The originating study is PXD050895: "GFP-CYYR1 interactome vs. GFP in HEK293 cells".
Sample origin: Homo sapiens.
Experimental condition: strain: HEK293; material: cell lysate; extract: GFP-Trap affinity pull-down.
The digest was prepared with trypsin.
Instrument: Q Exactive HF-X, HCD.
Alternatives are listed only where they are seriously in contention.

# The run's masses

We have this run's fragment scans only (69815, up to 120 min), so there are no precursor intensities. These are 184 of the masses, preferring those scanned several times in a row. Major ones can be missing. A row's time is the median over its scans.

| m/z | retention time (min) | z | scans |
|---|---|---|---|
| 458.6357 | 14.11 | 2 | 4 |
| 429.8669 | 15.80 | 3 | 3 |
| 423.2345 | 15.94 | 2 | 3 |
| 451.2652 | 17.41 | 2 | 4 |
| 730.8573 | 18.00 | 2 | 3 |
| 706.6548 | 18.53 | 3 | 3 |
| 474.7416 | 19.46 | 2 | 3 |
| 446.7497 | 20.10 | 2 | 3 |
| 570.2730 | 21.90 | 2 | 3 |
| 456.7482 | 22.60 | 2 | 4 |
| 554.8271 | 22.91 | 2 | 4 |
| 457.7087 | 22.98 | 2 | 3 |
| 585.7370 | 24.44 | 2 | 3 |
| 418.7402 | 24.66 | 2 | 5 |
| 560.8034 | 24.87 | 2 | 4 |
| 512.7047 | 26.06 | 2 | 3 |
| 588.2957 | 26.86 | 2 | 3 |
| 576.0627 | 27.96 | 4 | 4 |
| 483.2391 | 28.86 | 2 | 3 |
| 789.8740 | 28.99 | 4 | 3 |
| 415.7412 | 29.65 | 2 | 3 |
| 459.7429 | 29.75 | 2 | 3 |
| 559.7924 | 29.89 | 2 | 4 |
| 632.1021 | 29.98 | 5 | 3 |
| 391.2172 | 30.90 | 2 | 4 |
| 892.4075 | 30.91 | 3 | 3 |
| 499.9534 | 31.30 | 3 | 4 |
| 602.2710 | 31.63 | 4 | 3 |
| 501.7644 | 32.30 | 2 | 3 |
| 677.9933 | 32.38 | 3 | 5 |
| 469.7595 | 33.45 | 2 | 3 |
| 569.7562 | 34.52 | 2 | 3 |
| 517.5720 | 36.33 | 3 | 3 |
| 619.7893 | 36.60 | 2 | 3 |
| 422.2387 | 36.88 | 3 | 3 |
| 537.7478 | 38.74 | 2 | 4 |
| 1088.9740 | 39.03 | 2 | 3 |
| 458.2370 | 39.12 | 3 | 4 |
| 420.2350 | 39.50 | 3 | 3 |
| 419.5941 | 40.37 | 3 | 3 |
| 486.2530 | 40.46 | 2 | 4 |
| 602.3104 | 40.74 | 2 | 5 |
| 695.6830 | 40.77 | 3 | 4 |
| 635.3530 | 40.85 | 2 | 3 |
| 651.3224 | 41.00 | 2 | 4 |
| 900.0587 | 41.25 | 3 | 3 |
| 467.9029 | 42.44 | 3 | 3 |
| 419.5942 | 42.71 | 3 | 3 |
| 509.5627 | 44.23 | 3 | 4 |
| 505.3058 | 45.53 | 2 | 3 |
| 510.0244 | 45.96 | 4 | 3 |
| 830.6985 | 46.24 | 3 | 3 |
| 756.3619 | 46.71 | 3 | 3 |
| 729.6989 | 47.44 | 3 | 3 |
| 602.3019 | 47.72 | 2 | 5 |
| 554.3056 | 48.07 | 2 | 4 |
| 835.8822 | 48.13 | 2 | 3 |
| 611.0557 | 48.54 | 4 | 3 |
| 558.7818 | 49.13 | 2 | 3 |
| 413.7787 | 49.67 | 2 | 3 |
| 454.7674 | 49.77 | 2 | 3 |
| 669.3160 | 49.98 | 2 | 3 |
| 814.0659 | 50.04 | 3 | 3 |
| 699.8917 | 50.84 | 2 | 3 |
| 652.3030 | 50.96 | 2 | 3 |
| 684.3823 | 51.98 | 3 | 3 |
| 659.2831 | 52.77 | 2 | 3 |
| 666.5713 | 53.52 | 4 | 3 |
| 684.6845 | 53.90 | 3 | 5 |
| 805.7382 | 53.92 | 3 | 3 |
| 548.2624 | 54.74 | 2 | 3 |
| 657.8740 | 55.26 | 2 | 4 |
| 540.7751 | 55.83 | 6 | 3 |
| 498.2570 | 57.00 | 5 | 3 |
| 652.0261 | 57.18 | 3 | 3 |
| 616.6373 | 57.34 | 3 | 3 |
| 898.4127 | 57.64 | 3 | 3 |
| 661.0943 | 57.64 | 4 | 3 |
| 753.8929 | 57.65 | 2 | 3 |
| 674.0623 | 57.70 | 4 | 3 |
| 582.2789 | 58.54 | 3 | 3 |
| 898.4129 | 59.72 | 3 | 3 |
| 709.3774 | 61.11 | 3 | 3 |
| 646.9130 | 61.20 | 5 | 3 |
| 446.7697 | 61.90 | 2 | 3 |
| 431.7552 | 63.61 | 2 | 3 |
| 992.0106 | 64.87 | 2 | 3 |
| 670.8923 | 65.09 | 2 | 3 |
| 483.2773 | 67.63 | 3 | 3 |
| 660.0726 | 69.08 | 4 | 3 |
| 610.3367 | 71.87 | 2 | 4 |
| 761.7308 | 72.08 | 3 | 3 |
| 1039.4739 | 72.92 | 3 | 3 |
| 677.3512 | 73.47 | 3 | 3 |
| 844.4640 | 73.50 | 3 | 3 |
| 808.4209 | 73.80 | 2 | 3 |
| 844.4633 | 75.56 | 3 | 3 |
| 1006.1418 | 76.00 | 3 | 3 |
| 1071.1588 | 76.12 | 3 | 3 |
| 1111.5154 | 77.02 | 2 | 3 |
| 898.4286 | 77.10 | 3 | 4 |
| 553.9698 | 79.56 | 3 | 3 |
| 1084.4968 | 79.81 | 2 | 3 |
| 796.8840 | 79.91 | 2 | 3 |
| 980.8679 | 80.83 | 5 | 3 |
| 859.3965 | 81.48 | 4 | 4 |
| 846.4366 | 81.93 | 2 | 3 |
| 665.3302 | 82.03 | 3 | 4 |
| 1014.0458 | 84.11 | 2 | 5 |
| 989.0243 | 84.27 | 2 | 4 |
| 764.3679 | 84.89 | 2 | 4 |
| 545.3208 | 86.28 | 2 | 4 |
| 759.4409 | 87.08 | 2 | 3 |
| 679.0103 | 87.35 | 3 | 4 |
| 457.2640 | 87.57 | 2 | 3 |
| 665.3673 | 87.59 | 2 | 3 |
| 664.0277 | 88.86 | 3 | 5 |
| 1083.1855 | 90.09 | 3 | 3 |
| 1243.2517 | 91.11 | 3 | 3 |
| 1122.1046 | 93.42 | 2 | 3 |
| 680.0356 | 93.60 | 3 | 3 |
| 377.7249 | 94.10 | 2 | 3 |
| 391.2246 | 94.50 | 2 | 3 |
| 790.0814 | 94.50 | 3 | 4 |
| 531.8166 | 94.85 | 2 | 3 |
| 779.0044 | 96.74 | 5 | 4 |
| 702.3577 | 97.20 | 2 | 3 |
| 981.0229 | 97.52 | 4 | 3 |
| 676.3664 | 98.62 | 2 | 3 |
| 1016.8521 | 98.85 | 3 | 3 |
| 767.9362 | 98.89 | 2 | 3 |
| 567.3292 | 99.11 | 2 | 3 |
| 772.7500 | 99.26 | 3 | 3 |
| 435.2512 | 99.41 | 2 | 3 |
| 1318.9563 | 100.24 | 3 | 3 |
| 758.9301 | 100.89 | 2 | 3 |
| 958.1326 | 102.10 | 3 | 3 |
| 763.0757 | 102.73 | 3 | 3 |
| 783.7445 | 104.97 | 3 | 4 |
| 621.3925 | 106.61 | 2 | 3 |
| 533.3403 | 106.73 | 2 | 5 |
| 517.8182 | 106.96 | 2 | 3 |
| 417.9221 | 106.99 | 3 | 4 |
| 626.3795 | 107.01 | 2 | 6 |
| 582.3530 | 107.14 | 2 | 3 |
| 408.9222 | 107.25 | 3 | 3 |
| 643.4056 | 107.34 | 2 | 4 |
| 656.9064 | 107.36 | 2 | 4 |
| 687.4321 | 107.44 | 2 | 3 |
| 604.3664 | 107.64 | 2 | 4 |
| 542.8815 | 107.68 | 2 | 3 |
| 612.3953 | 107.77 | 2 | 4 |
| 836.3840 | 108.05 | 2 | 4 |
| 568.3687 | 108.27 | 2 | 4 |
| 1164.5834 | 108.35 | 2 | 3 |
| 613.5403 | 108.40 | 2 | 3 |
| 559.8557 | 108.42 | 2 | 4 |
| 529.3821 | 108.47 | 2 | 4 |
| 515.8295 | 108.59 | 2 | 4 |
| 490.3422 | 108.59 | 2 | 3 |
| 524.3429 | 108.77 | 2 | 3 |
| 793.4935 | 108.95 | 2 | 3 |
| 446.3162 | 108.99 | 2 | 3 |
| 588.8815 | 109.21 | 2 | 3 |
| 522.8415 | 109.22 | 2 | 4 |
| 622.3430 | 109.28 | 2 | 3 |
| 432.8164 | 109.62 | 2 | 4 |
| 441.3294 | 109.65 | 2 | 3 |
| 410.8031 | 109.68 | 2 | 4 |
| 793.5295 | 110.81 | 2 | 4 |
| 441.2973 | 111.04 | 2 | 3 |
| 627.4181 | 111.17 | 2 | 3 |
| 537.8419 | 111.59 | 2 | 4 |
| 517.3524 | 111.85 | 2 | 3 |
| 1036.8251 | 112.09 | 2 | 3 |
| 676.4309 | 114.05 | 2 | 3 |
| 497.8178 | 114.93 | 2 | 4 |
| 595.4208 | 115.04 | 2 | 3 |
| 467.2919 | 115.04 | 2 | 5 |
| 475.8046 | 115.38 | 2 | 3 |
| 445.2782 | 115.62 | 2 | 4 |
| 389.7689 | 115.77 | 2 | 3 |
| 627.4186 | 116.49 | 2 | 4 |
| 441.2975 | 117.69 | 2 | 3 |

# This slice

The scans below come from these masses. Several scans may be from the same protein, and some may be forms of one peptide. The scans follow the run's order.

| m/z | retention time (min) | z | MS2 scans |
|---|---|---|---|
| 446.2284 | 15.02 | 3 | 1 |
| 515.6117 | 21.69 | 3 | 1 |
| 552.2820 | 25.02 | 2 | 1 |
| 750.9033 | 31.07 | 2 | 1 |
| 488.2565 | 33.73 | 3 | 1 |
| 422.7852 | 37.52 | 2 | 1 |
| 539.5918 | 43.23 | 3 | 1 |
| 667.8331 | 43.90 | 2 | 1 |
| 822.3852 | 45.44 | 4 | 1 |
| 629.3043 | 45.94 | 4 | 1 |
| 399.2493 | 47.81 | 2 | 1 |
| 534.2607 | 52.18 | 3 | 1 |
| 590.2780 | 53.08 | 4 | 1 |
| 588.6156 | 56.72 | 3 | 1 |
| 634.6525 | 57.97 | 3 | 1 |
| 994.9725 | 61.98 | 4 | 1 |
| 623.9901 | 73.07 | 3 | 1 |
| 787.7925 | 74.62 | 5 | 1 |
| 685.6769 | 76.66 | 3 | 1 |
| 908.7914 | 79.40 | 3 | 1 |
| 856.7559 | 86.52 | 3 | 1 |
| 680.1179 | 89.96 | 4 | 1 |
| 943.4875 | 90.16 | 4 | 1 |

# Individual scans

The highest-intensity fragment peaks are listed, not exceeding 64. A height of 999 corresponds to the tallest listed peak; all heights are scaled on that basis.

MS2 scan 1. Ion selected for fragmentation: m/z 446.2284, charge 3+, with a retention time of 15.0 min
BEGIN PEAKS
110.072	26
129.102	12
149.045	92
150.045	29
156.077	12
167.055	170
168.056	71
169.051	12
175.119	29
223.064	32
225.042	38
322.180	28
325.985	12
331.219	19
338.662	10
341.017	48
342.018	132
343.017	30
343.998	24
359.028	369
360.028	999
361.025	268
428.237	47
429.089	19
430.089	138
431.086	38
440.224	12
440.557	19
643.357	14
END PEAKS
Call: QAGGHKDPEKNR - 60%
Peak assignments:
m/z 175.119: y1
m/z 643.357: y5
m/z 322.180: y5 2+
m/z 338.662: b7-H2O 2+
m/z 440.224: precursor-H2O 3+
m/z 440.557: precursor-NH3 3+
m/z 110.072: imm H

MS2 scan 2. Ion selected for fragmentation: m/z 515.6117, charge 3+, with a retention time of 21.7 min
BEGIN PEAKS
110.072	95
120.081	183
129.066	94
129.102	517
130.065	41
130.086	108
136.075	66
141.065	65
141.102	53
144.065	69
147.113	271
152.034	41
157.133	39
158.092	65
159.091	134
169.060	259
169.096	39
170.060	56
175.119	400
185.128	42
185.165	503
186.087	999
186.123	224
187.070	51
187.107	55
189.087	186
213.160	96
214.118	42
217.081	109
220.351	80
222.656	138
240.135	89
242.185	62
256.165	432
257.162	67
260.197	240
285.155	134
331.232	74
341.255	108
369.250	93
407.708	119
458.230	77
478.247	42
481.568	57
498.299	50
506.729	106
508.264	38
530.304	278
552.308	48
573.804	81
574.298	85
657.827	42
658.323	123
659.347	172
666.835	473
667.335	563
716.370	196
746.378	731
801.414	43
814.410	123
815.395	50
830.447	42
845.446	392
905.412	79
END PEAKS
Call: LVGEIKEEEKNEK - 90%
Peak assignments:
m/z 147.113: y1
m/z 905.412: y7
m/z 573.804: y9 2+
m/z 666.835: y11 2+
m/z 716.370: y12 2+
m/z 213.160: b2
m/z 129.102: y1-H2O
m/z 130.086: y1-NH3
m/z 657.827: y11-H2O 2+
m/z 658.323: y11-NH3 2+
m/z 185.165: a2
m/z 242.185: a3
m/z 667.335: y11 2+ isotope

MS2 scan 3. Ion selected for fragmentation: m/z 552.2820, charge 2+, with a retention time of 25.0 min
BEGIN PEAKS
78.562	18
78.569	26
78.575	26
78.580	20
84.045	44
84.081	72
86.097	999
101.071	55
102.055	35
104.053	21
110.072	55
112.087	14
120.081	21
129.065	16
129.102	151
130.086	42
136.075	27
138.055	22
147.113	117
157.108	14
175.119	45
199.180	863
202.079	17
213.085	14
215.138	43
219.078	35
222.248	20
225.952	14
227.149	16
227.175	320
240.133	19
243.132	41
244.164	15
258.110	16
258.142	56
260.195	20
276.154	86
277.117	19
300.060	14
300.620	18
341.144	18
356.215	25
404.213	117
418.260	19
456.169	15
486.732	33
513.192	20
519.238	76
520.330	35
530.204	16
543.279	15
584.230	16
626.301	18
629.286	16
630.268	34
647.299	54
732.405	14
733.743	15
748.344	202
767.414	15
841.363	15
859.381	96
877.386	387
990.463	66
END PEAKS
Call: LLETQDGAEK - 99%
Peak assignments:
m/z 147.113: y1
m/z 276.154: y2
m/z 404.213: y4
m/z 519.238: y5
m/z 647.299: y6
m/z 748.344: y7
m/z 877.386: y8
m/z 990.463: y9
m/z 227.175: b2
m/z 356.215: b3
m/z 129.102: y1-H2O
m/z 130.086: y1-NH3
m/z 258.142: y2-H2O
m/z 629.286: y6-H2O
m/z 630.268: y6-NH3
m/z 859.381: y8-H2O
m/z 486.732: y9-H2O 2+
m/z 199.180: a2
m/z 543.279: precursor-H2O 2+
m/z 129.065: internal-GA
m/z 215.138: internal-LE-CO
m/z 243.132: internal-LE
m/z 84.045: imm E-H2O
m/z 84.081: imm K-NH3
m/z 86.097: imm L/I
m/z 101.071: imm Q
m/z 102.055: imm E

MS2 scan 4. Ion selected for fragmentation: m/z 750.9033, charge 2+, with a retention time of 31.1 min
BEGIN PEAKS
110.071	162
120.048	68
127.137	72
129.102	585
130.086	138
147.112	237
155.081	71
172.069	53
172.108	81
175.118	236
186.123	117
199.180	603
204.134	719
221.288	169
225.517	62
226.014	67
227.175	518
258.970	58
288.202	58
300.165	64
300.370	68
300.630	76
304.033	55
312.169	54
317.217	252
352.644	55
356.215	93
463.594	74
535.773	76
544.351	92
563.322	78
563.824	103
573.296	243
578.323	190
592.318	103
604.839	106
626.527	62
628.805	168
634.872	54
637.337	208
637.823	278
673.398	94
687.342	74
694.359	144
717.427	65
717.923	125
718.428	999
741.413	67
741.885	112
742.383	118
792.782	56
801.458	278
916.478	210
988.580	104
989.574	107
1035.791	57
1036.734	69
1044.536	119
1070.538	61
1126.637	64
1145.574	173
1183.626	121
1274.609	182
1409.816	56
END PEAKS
Relative to scan 3, this peptide measures about 397.24 Da heavier. The peaks in common include scan 3's b2 and b3. Moved by the same mass: that scan's y1 to 544.351 (y4 here), y2 to 673.398 (y5 here), y4 to 801.458 (y7 here), y5 to 916.478 (y8 here), y6 to 1044.536 (y9 here).
Call: LLETQDGAEKQLR - 99%
Peak assignments:
m/z 175.118: y1
m/z 288.202: y2
m/z 544.351: y4
m/z 673.398: y5
m/z 801.458: y7
m/z 916.478: y8
m/z 1044.536: y9
m/z 1145.574: y10
m/z 573.296: y10 2+
m/z 1274.609: y11
m/z 637.823: y11 2+
m/z 694.359: y12 2+
m/z 227.175: b2
m/z 356.215: b3
m/z 628.805: y11-H2O 2+
m/z 199.180: a2
m/z 741.885: precursor-H2O 2+
m/z 742.383: precursor-NH3 2+

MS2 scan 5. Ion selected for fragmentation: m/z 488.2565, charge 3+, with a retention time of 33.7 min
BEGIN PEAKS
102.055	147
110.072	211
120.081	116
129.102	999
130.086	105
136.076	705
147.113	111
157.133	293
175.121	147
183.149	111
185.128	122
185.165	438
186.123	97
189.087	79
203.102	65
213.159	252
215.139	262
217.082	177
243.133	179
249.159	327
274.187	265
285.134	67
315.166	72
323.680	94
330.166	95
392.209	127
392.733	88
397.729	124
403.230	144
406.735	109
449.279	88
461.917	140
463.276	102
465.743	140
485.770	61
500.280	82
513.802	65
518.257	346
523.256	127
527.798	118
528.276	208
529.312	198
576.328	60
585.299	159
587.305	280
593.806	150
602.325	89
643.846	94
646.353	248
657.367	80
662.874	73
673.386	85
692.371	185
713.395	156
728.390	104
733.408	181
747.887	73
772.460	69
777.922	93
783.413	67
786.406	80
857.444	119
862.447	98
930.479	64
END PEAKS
Call: YLSELAEQPERK - 99%
Peak assignments:
m/z 147.113: y1
m/z 529.312: y4
m/z 657.367: y5
m/z 786.406: y6
m/z 857.444: y7
m/z 485.770: y8 2+
m/z 593.806: y10 2+
m/z 129.102: y1-H2O
m/z 130.086: y1-NH3
m/z 585.299: y10-NH3 2+
m/z 249.159: a2
m/z 330.166: internal-LSE
m/z 102.055: imm E
m/z 136.076: imm Y

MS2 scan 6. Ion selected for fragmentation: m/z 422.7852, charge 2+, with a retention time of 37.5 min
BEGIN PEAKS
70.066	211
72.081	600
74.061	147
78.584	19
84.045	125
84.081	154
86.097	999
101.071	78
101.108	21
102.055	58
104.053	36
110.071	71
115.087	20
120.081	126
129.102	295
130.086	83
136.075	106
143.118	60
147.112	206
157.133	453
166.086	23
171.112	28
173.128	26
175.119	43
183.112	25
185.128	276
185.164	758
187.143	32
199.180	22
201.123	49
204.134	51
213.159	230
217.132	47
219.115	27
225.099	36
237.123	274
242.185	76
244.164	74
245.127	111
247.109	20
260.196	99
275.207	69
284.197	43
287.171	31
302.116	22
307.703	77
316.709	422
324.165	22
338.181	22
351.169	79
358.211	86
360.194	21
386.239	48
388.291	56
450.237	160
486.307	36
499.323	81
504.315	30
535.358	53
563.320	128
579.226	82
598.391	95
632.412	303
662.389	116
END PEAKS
Call: LVPFLKK - 80%
Peak assignments:
m/z 147.112: y1
m/z 275.207: y2
m/z 388.291: y3
m/z 535.358: y4
m/z 632.412: y5
m/z 316.709: y5 2+
m/z 213.159: b2
m/z 129.102: y1-H2O
m/z 130.086: y1-NH3
m/z 185.164: a2
m/z 217.132: internal-PF-CO
m/z 242.185: internal-LK
m/z 245.127: internal-PF
m/z 358.211: internal-PFL
m/z 486.307: internal-PFLK
m/z 70.066: imm P
m/z 72.081: imm V
m/z 84.081: imm K-NH3
m/z 86.097: imm L/I
m/z 101.108: imm K
m/z 120.081: imm F

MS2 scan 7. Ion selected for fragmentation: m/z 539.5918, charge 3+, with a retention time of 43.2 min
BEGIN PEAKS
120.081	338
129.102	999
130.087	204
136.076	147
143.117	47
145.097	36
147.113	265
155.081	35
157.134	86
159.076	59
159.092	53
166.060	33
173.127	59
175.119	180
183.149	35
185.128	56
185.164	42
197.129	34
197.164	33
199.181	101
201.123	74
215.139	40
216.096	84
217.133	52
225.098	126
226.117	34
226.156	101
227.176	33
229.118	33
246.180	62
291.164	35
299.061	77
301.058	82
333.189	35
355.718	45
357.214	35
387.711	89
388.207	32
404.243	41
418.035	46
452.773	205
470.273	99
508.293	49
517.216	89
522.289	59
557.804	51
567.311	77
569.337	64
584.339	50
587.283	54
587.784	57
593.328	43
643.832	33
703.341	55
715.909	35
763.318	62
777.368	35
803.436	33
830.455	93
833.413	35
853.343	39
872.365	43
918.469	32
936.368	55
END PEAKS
Call: KVEINPPDDM[Oxidation]EWK - 90%
Peak assignments:
m/z 147.113: y1
m/z 333.189: y2
m/z 936.368: y7
m/z 517.216: y8 2+
m/z 357.214: b3
m/z 584.339: b5
m/z 129.102: y1-H2O
m/z 130.087: y1-NH3
m/z 567.311: b5-NH3
m/z 159.092: imm W

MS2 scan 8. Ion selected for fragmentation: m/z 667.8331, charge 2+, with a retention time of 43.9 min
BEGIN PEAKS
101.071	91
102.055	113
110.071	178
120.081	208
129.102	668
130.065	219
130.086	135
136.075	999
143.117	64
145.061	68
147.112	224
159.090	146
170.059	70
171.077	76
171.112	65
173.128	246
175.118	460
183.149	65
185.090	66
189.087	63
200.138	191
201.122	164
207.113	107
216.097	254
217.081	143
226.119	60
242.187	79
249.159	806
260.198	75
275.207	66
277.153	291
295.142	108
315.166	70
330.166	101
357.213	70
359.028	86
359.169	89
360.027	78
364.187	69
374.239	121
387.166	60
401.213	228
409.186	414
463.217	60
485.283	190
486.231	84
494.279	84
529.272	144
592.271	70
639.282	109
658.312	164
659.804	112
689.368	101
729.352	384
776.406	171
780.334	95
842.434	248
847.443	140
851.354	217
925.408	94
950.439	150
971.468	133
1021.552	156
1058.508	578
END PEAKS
Relative to scan 5, this peptide measures about 128.10 Da lighter. Shifted by that mass: that scan's y4 to 401.213 (y3 here), y5 to 529.272 (y4 here), y6 to 658.312 (y5 here), y7 to 729.352 (y6 here).
Call: YLSELAEQPER - 99%
Peak assignments:
m/z 175.118: y1
m/z 401.213: y3
m/z 529.272: y4
m/z 658.312: y5
m/z 729.352: y6
m/z 842.434: y7
m/z 971.468: y8
m/z 1058.508: y9
m/z 277.153: b2
m/z 364.187: b3
m/z 249.159: a2
m/z 330.166: internal-LSE
m/z 101.071: imm Q
m/z 102.055: imm E
m/z 136.075: imm Y

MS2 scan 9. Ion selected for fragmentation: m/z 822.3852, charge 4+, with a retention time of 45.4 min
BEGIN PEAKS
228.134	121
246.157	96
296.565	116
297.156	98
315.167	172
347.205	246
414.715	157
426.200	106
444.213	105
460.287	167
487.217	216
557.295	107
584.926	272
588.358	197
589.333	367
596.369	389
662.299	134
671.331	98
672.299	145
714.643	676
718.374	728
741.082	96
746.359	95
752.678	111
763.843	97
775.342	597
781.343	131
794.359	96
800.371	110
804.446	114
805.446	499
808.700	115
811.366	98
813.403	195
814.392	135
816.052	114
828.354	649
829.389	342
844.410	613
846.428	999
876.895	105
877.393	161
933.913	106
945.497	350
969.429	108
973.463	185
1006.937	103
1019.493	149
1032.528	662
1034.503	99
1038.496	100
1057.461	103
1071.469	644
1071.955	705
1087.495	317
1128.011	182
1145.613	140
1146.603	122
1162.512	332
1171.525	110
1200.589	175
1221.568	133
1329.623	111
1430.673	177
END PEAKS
Call: SFDHSGKDTEREHEPPYEISVQEEITAR - 90%
Peak assignments:
m/z 246.157: y2
m/z 347.205: y3
m/z 460.287: y4
m/z 589.333: y5
m/z 718.374: y6
m/z 846.428: y7
m/z 945.497: y8
m/z 1032.528: y9
m/z 1145.613: y10
m/z 763.843: b13 2+
m/z 828.354: b14 2+
m/z 876.895: b15 2+
m/z 584.926: b15 3+
m/z 1006.937: b17 2+
m/z 1071.469: b18 2+
m/z 714.643: b18 3+
m/z 1128.011: b19 2+
m/z 1171.525: b20 2+
m/z 781.343: b20 3+
m/z 829.389: y7-NH3
m/z 414.715: y7-H2O 2+
m/z 1162.512: b20-H2O 2+
m/z 228.134: internal-VQ
m/z 297.156: internal-SVQ-H2O
m/z 315.167: internal-SVQ
m/z 444.213: internal-SVQE
m/z 487.217: internal-EPPY
m/z 877.393: b15 2+ isotope

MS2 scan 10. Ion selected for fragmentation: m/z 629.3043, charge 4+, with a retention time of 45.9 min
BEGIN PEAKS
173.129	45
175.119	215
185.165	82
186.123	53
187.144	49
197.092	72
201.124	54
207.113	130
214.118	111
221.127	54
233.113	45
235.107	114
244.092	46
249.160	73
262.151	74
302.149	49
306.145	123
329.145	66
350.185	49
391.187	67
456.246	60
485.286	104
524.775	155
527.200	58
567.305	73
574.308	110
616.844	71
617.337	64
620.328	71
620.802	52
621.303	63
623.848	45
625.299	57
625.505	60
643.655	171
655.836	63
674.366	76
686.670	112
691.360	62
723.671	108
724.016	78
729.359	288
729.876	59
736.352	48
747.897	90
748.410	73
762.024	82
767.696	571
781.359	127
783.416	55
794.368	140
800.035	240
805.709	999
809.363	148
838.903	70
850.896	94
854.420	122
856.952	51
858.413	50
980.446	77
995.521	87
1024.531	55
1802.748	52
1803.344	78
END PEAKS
Call: VNDQEGREEFYVHYVGFNRR - 99%
Peak assignments:
m/z 175.119: y1
m/z 748.410: y6
m/z 456.246: y7 2+
m/z 524.775: y8 2+
m/z 350.185: y8 3+
m/z 574.308: y9 2+
m/z 655.836: y10 2+
m/z 858.413: y13 2+
m/z 643.655: y15 3+
m/z 686.670: y16 3+
m/z 729.359: y17 3+
m/z 767.696: y18 3+
m/z 805.709: y19 3+
m/z 214.118: b2
m/z 329.145: b3
m/z 197.092: b2-NH3
m/z 781.359: b7-H2O
m/z 391.187: b7-H2O 2+
m/z 186.123: a2
m/z 244.092: internal-DQ
Looks chimeric with: SFAVYAATATEK (2+, m/z 629.82): b2 235.107, b3 306.145, y7 691.360, y8 854.420, y10 1024.531

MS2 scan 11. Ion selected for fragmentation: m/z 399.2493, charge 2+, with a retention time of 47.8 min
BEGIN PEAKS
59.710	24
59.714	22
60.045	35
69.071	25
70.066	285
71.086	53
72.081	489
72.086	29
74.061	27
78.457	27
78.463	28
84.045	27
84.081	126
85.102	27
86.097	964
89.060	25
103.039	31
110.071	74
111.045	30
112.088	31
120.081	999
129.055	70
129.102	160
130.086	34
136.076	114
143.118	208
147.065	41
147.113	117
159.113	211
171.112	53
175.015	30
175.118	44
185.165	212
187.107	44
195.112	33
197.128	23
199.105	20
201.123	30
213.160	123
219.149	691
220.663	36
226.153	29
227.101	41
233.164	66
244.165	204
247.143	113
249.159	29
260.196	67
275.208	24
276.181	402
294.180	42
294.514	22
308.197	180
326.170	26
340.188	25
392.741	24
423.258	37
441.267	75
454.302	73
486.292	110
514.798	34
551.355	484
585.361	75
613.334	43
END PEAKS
Call: FVPPIPK - 85%
Peak assignments:
m/z 147.113: y1
m/z 244.165: y2
m/z 454.302: y4
m/z 551.355: y5
m/z 276.181: y5 2+
m/z 247.143: b2
m/z 129.102: y1-H2O
m/z 130.086: y1-NH3
m/z 226.153: y2-H2O
m/z 219.149: a2
m/z 195.112: internal-PP
m/z 197.128: internal-VP
m/z 294.180: internal-VPP
m/z 308.197: internal-PPI
m/z 70.066: imm P
m/z 72.081: imm V
m/z 84.081: imm K-NH3
m/z 86.097: imm L/I
m/z 120.081: imm F

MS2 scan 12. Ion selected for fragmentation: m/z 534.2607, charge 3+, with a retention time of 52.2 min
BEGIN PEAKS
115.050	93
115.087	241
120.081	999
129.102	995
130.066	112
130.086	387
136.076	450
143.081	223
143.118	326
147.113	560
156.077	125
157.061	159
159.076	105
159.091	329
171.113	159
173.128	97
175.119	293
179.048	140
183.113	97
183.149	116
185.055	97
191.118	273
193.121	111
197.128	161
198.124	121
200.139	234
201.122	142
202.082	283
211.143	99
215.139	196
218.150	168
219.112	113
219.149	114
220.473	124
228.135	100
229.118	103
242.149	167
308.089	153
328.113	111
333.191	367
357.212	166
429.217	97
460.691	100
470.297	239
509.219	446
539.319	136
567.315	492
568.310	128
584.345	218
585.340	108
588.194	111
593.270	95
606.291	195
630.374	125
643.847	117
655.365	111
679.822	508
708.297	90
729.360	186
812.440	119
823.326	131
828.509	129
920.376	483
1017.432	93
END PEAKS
Compared with scan 7, this peptide measures about 15.99 Da lighter. The peaks in common include that scan's b3, b5, y1 and y2. Moved by the same mass, divided by the ion's charge: scan 7's y7 to 920.376, y8 2+ to 509.219.
Call: KVEINPPDDMEWK - 99%
Peak assignments:
m/z 147.113: y1
m/z 333.191: y2
m/z 593.270: y4
m/z 708.297: y5
m/z 823.326: y6
m/z 920.376: y7
m/z 460.691: y7 2+
m/z 1017.432: y8
m/z 509.219: y8 2+
m/z 357.212: b3
m/z 470.297: b4
m/z 584.345: b5
m/z 129.102: y1-H2O
m/z 130.086: y1-NH3
m/z 211.143: b2-NH3
m/z 567.315: b5-NH3
m/z 328.113: internal-PDD
m/z 588.194: internal-PDDME
m/z 159.091: imm W

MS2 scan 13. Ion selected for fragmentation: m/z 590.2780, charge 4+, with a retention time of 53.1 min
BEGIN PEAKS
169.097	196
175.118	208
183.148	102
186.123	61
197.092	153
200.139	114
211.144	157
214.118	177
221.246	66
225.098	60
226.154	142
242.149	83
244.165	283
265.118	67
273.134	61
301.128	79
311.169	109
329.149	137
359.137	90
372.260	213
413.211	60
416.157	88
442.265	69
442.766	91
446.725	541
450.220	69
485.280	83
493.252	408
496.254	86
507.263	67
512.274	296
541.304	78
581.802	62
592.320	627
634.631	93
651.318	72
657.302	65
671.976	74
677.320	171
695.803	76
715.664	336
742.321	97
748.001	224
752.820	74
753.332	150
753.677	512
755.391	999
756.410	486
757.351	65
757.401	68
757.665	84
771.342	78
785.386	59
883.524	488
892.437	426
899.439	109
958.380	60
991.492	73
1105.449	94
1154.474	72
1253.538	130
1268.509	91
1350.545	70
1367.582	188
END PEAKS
Against scan 10, this peptide measures about 156.11 Da lighter. Shared peaks include that scan's b2, b3 and y1. Shifted by that mass, divided by the ion's charge: that scan's y8 2+ to 446.725 (y7 2+ here), y9 2+ to 496.254 (y8 2+ here), y16 3+ to 634.631 (y15 3+ here), y17 3+ to 677.320 (y16 3+ here), y18 3+ to 715.664 (y17 3+ here).
Call: VNDQEGREEFYVHYVGFNR - 99%
Peak assignments:
m/z 175.118: y1
m/z 493.252: y4
m/z 592.320: y5
m/z 755.391: y6
m/z 892.437: y7
m/z 446.725: y7 2+
m/z 991.492: y8
m/z 496.254: y8 2+
m/z 651.318: y10 2+
m/z 634.631: y15 3+
m/z 677.320: y16 3+
m/z 715.664: y17 3+
m/z 753.677: y18 3+
m/z 214.118: b2
m/z 329.149: b3
m/z 1367.582: b11
m/z 197.092: b2-NH3
m/z 1350.545: b11-NH3
m/z 186.123: a2
m/z 273.134: internal-HY-CO
m/z 301.128: internal-HY

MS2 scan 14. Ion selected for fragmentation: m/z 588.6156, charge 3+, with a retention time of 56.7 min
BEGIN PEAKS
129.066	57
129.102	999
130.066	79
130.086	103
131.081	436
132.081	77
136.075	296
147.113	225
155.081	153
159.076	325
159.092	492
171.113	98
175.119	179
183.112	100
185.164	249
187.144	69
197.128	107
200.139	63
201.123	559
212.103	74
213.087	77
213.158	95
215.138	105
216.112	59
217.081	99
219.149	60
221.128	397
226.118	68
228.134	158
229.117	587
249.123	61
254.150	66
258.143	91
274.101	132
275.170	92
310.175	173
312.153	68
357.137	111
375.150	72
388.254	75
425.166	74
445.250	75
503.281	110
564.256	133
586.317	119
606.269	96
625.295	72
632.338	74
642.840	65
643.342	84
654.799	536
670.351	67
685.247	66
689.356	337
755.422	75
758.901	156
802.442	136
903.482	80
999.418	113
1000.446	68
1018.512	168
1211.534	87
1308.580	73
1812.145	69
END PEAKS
Call: VEINPPDDMEWKKY - 90%
Peak assignments:
m/z 310.175: y2
m/z 1211.534: y9
m/z 606.269: y9 2+
m/z 1308.580: y10
m/z 654.799: y10 2+
m/z 229.117: b2
m/z 632.338: b6-H2O
m/z 201.123: a2
m/z 425.166: internal-PPDD
m/z 685.247: internal-PPDDME
m/z 136.075: imm Y
m/z 159.092: imm W

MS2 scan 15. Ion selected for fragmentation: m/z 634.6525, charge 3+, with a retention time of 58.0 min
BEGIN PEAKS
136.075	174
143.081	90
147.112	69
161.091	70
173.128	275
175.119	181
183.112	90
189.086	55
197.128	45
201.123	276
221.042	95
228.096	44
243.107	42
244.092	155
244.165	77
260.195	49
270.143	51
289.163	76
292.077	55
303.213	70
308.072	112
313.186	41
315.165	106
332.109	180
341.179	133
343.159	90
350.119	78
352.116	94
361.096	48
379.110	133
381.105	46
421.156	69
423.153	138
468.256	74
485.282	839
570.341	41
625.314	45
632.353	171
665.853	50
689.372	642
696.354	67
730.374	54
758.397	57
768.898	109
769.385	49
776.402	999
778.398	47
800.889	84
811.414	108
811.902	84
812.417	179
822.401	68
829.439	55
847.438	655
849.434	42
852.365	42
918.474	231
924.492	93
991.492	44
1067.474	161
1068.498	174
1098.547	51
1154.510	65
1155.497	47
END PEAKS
Call: STIGGQIM[Oxidation]YLTGM[Oxidation]VDKR - 90%
Peak assignments:
m/z 175.119: y1
m/z 303.213: y2
m/z 822.401: y7
m/z 468.256: y8 2+
m/z 1098.547: y9
m/z 800.889: y14 2+
m/z 189.086: b2
m/z 918.474: y8-NH3
m/z 341.179: b4-H2O
m/z 161.091: a2
m/z 136.075: imm Y

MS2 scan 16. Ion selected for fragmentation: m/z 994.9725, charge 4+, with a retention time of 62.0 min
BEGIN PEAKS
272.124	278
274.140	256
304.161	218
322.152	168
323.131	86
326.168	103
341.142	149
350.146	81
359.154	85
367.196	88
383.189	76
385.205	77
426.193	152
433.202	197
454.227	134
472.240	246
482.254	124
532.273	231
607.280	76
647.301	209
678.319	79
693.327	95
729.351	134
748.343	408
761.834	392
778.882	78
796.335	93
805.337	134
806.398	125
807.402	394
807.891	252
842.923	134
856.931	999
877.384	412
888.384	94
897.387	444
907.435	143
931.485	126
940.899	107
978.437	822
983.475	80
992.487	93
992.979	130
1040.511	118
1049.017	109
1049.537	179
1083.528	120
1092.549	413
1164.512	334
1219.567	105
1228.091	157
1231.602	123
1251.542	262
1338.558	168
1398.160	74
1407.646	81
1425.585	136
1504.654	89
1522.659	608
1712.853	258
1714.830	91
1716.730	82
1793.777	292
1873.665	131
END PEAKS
Call: WYKEAKPGAAEPEVGVPSSLSPSSPSSSWTETDVEER - 99%
Peak assignments:
m/z 304.161: y2
m/z 433.202: y3
m/z 532.273: y4
m/z 647.301: y5
m/z 748.343: y6
m/z 877.384: y7
m/z 978.437: y8
m/z 1164.512: y9
m/z 1251.542: y10
m/z 1338.558: y11
m/z 1425.585: y12
m/z 1522.659: y13
m/z 761.834: y13 2+
m/z 805.337: y14 2+
m/z 1793.777: y16
m/z 897.387: y16 2+
m/z 940.899: y17 2+
m/z 350.146: b2
m/z 607.280: b4
m/z 678.319: b5
m/z 1231.602: b11
m/z 729.351: b13 2+
m/z 778.882: b14 2+
m/z 807.402: b15 2+
m/z 1712.853: b16
m/z 856.931: b16 2+
m/z 992.487: b19 2+
m/z 1049.017: b20 2+
m/z 1092.549: b21 2+
m/z 1228.091: b24 2+
m/z 1504.654: y13-H2O
m/z 796.335: y14-H2O 2+
m/z 888.384: y16-H2O 2+
m/z 472.240: b8-NH3 2+
m/z 983.475: b19-H2O 2+
m/z 1040.511: b20-NH3 2+
m/z 1083.528: b21-H2O 2+
m/z 1219.567: b24-NH3 2+
m/z 1398.160: b28-H2O 2+
m/z 322.152: a2
m/z 272.124: internal-AAE
m/z 326.168: internal-PEV
m/z 359.154: internal-SPSS
m/z 383.189: internal-PEVG
m/z 385.205: internal-EVGV
m/z 426.193: internal-PGAAE
m/z 482.254: internal-PEVGV

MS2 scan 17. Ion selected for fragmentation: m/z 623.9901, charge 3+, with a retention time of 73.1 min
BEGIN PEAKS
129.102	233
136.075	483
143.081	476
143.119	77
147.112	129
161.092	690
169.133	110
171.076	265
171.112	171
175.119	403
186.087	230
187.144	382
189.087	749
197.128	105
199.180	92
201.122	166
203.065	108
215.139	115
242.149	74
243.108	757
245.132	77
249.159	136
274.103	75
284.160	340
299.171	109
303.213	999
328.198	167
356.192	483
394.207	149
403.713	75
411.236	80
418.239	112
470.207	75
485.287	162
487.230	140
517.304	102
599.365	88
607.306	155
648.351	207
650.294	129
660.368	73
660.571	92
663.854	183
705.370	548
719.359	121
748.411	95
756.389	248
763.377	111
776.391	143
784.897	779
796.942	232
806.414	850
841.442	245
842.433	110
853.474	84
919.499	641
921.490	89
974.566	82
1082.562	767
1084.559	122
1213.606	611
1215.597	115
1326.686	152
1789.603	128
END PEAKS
Compared with scan 15, the neutral mass is about 31.99 Da lighter. The peaks in common include that scan's b2, y1 and y2. Shifted by that mass, divided by the ion's charge: that scan's y14 2+ to 784.897.
Call: STIGGQIMYLTGMVDKR - 99%
Peak assignments:
m/z 175.119: y1
m/z 303.213: y2
m/z 418.239: y3
m/z 517.304: y4
m/z 648.351: y5
m/z 705.370: y6
m/z 806.414: y7
m/z 403.713: y7 2+
m/z 919.499: y8
m/z 1082.562: y9
m/z 1213.606: y10
m/z 607.306: y10 2+
m/z 1326.686: y11
m/z 663.854: y11 2+
m/z 756.389: y13 2+
m/z 784.897: y14 2+
m/z 841.442: y15 2+
m/z 189.087: b2
m/z 719.359: y12-NH3 2+
m/z 776.391: y14-NH3 2+
m/z 171.076: b2-H2O
m/z 284.160: b3-H2O
m/z 161.092: a2
m/z 143.119: internal-IG-CO
m/z 171.112: internal-IG
m/z 186.087: internal-GQ
m/z 187.144: internal-TI-CO
m/z 197.128: internal-TI-H2O
m/z 215.139: internal-TI
m/z 242.149: internal-QI
m/z 243.108: internal-GGQ
m/z 245.132: internal-IM
m/z 299.171: internal-GQI
m/z 356.192: internal-IGGQ
m/z 136.075: imm Y

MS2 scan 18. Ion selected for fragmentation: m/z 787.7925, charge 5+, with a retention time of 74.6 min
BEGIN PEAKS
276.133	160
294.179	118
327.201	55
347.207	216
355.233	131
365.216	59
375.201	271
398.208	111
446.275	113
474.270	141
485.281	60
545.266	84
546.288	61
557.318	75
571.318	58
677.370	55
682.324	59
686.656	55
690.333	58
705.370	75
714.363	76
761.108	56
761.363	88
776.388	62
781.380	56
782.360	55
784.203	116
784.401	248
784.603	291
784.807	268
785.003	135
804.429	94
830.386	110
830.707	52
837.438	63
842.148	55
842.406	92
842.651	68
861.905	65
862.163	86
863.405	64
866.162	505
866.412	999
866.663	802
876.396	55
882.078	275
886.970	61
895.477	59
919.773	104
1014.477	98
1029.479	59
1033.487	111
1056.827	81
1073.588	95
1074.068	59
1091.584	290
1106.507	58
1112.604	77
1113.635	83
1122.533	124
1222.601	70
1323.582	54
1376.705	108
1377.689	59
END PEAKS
Call: FAGVVPPVAGPWLGVEWDNPERGKHDGSHEGTVYFK - 90%
Peak assignments:
m/z 294.179: y2
m/z 781.380: y14 2+
m/z 1029.479: y18 2+
m/z 686.656: y18 3+
m/z 882.078: y23 3+
m/z 919.773: y24 3+
m/z 1056.827: y28 3+
m/z 276.133: b3
m/z 375.201: b4
m/z 474.270: b5
m/z 571.318: b6
m/z 1106.507: y10-H2O
m/z 347.207: a4
m/z 446.275: a5
m/z 784.203: precursor-H2O 5+
m/z 784.401: precursor-NH3 5+
m/z 327.201: internal-AGVV
m/z 365.216: internal-PPVA
m/z 784.603: precursor-NH3 5+ isotope
m/z 784.807: precursor-NH3 5+ 2nd isotope
m/z 785.003: precursor-NH3 5+ 3rd isotope

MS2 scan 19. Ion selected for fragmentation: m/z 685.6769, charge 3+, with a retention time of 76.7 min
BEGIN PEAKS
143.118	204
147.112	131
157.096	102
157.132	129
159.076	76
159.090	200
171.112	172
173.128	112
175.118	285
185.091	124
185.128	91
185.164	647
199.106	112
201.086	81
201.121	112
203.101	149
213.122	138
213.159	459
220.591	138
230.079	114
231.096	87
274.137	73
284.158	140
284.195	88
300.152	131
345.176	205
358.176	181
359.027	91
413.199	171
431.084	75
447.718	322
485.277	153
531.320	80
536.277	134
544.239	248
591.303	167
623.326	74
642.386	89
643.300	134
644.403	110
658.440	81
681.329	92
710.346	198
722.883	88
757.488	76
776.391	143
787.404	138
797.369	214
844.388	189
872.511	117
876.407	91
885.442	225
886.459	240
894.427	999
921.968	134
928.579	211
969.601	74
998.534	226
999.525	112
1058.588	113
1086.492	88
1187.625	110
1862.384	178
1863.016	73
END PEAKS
Call: [Gln->pyro-Glu]-QFVADVKNLYPSSSPYTR - 99%
Peak assignments:
m/z 175.118: y1
m/z 536.277: y4
m/z 710.346: y6
m/z 797.369: y7
m/z 894.427: y8
m/z 447.718: y8 2+
m/z 358.176: b3
m/z 544.239: b5
m/z 643.300: b6
m/z 885.442: b8
m/z 998.534: b9
m/z 876.407: y8-H2O
Looks chimeric with: LVAPTEGSLEWDILEVKR (3+, m/z 685.71): b2 213.159, b3 284.195, y4 531.320, y5 644.403, y6 757.488, y7 872.511

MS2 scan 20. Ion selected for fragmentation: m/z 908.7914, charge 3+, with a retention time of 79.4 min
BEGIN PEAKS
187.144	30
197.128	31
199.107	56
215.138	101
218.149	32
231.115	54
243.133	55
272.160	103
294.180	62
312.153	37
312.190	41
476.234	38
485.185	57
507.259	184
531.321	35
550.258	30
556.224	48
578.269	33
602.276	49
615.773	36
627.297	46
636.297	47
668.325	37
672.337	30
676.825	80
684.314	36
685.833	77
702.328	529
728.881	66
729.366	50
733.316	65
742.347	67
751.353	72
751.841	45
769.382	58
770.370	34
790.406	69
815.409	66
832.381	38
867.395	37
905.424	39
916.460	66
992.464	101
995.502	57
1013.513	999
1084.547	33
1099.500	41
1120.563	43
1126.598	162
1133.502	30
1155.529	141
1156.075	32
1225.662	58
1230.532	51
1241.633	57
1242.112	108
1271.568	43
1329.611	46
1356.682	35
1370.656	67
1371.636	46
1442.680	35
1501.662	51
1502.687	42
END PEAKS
Call: LEGDAALNRLFQQIYSDGSDEVKR - 90%
Peak assignments:
m/z 531.321: y4
m/z 790.406: y7
m/z 905.424: y8
m/z 992.464: y9
m/z 1155.529: y10
m/z 578.269: y10 2+
m/z 1084.547: y18 2+
m/z 1241.633: y22 2+
m/z 243.133: b2
m/z 728.881: b13 2+
m/z 215.138: a2
m/z 272.160: a3

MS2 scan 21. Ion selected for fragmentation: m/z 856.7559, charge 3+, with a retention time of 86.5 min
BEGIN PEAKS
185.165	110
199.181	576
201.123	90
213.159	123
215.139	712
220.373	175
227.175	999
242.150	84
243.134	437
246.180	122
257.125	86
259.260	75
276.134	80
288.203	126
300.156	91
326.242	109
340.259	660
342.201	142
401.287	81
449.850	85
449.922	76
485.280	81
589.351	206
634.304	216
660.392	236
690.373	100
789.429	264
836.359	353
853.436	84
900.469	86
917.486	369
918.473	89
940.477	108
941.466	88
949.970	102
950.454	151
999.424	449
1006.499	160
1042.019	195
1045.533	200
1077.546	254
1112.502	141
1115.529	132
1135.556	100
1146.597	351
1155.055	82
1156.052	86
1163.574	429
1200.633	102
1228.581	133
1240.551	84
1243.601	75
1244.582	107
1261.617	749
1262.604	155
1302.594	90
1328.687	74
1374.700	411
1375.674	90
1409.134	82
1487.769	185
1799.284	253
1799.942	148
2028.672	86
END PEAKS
Against scan 20, this peptide measures about 156.11 Da lighter. Shared peaks include that scan's b2. Shifted by that mass, divided by the ion's charge: scan 20's y7 to 634.304 (y6 here), y9 to 836.359 (y8 here), y10 to 999.424 (y9 here), y18 2+ to 1006.499 (y17 2+ here), y22 2+ to 1163.574 (y21 2+ here).
Call: LEGDAALNRLFQQIYSDGSDEVK - 99%
Peak assignments:
m/z 246.180: y2
m/z 634.304: y6
m/z 836.359: y8
m/z 999.424: y9
m/z 1112.502: y10
m/z 1240.551: y11
m/z 949.970: y16 2+
m/z 1006.499: y17 2+
m/z 1042.019: y18 2+
m/z 1077.546: y19 2+
m/z 1163.574: y21 2+
m/z 243.134: b2
m/z 300.156: b3
m/z 940.477: b9
m/z 1200.633: b11
m/z 1328.687: b12
m/z 941.466: y16-NH3 2+
m/z 1155.055: y21-NH3 2+
m/z 215.139: a2

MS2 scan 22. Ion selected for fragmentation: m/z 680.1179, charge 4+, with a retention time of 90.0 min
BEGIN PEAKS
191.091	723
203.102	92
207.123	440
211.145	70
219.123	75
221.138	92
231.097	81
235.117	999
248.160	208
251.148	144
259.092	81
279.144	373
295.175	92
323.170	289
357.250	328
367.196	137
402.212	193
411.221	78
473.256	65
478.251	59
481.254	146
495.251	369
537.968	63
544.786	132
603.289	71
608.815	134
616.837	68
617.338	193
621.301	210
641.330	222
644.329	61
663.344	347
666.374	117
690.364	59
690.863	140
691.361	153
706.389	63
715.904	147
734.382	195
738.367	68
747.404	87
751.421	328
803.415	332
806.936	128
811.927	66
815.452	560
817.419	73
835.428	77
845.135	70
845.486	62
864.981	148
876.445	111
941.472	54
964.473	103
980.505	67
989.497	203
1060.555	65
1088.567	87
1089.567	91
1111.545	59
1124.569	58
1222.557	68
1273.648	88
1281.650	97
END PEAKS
Call: [Acetyl]-AAHRPVEWVQAVVSRFDEQLPIK - 99%
Peak assignments:
m/z 357.250: y3
m/z 616.837: y10 2+
m/z 666.374: y11 2+
m/z 715.904: y12 2+
m/z 751.421: y13 2+
m/z 815.452: y14 2+
m/z 747.404: y19 3+
m/z 845.135: y21 3+
m/z 478.251: b4
m/z 803.415: b7
m/z 402.212: b7 2+
m/z 989.497: b8
m/z 495.251: b8 2+
m/z 1088.567: b9
m/z 544.786: b9 2+
m/z 608.815: b10 2+
m/z 644.329: b11 2+
m/z 1124.569: b19 2+
m/z 806.936: y14-NH3 2+
m/z 1089.567: b9 isotope

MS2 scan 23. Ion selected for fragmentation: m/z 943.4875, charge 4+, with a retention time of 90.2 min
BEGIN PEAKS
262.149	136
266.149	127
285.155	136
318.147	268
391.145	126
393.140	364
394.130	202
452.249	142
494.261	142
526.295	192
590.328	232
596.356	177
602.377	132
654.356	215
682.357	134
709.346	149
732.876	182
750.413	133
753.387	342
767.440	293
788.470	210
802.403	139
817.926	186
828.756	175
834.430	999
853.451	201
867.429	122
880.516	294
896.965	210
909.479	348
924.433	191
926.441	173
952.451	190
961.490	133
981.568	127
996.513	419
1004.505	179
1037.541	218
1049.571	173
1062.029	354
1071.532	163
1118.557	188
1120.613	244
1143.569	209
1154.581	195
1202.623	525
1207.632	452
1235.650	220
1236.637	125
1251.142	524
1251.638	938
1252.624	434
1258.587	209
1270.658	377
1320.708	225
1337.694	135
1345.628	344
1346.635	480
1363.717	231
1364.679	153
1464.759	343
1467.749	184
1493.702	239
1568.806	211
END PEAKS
Call: VGQAGLQLLTSSDPPALDSQSAGITGADANFSVWIKR - 99%
Peak assignments:
m/z 602.377: y4
m/z 788.470: y6
m/z 1049.571: y8
m/z 1120.613: y9
m/z 1235.650: y10
m/z 1363.717: y12
m/z 682.357: y12 2+
m/z 732.876: y13 2+
m/z 817.926: y15 2+
m/z 853.451: y16 2+
m/z 896.965: y17 2+
m/z 1004.505: y19 2+
m/z 1062.029: y20 2+
m/z 1118.557: y21 2+
m/z 1202.623: y23 2+
m/z 1251.142: y24 2+
m/z 834.430: y24 3+
m/z 285.155: b3
m/z 526.295: b6
m/z 654.356: b7
m/z 767.440: b8
m/z 880.516: b9
m/z 981.568: b10
m/z 1270.658: b13
m/z 1464.759: b15
m/z 750.413: b8-NH3
m/z 266.149: internal-PPA
m/z 391.145: internal-TSSD
m/z 494.261: internal-PPALD
m/z 1251.638: y24 2+ isotope

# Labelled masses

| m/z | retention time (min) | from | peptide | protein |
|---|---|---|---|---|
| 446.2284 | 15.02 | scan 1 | QAGGHKDPEKNR (uncertain) | TBCE, if the peptide is right |
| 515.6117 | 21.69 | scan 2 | LVGEIKEEEKNEK | SUGT1 |
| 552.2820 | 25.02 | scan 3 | LLETQDGAEK | SPC24 |
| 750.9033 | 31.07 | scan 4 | LLETQDGAEKQLR | SPC24 |
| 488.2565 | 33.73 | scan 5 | YLSELAEQPERK | KAT8 |
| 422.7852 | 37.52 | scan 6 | LVPFLKK (uncertain) | GSPT1 (or a close relative), if the peptide is right |
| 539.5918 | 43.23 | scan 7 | KVEINPPDDM[Oxidation]EWK | SUGT1 |
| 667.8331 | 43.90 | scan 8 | YLSELAEQPER | KAT8 |
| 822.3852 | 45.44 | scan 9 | SFDHSGKDTEREHEPPYEISVQEEITAR | PANK4 |
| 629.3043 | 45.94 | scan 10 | VNDQEGREEFYVHYVGFNRR | KAT8 |
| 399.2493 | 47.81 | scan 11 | FVPPIPK | FIGNL1 |
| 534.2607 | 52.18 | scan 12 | KVEINPPDDMEWK | SUGT1 |
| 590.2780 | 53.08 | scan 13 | VNDQEGREEFYVHYVGFNR | KAT8 |
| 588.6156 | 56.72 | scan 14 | VEINPPDDMEWKKY | SUGT1 |
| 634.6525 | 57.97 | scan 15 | STIGGQIM[Oxidation]YLTGM[Oxidation]VDKR | GSPT1 |
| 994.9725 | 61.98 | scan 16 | WYKEAKPGAAEPEVGVPSSLSPSSPSSSWTETDVEER | PDE12 |
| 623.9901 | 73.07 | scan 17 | STIGGQIMYLTGMVDKR | GSPT1 |
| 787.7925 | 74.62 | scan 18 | FAGVVPPVAGPWLGVEWDNPERGKHDGSHEGTVYFK | TBCE |
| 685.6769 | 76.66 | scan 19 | [Gln->pyro-Glu]-QFVADVKNLYPSSSPYTR | SUGT1 |
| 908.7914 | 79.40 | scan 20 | LEGDAALNRLFQQIYSDGSDEVKR | SUGT1 |
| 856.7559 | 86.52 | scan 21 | LEGDAALNRLFQQIYSDGSDEVK | SUGT1 |
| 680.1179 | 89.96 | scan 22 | [Acetyl]-AAHRPVEWVQAVVSRFDEQLPIK | NF1 |
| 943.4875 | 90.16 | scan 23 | VGQAGLQLLTSSDPPALDSQSAGITGADANFSVWIKR | SUGT1 |

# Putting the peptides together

- Scans 2, 7, 12, 14, 19, 20, 21 and 23: 7 peptides of Protein SGT1 homolog (SUGT1, Q9Y2Z0). These scans cover residues 117-153, 268-285, 290-326 and 351-365 of its 365 residues.
- Scans 3 and 4: 2 peptides of Kinetochore protein Spc24 (SPC24, Q8NBT2). These scans cover residues 41-53 of its 197 residues.
- Scans 5, 8, 10 and 13: 4 peptides of Histone acetyltransferase KAT8 (KAT8, Q9H7Z6). These scans cover residues 80-99 and 126-137 of its 458 residues.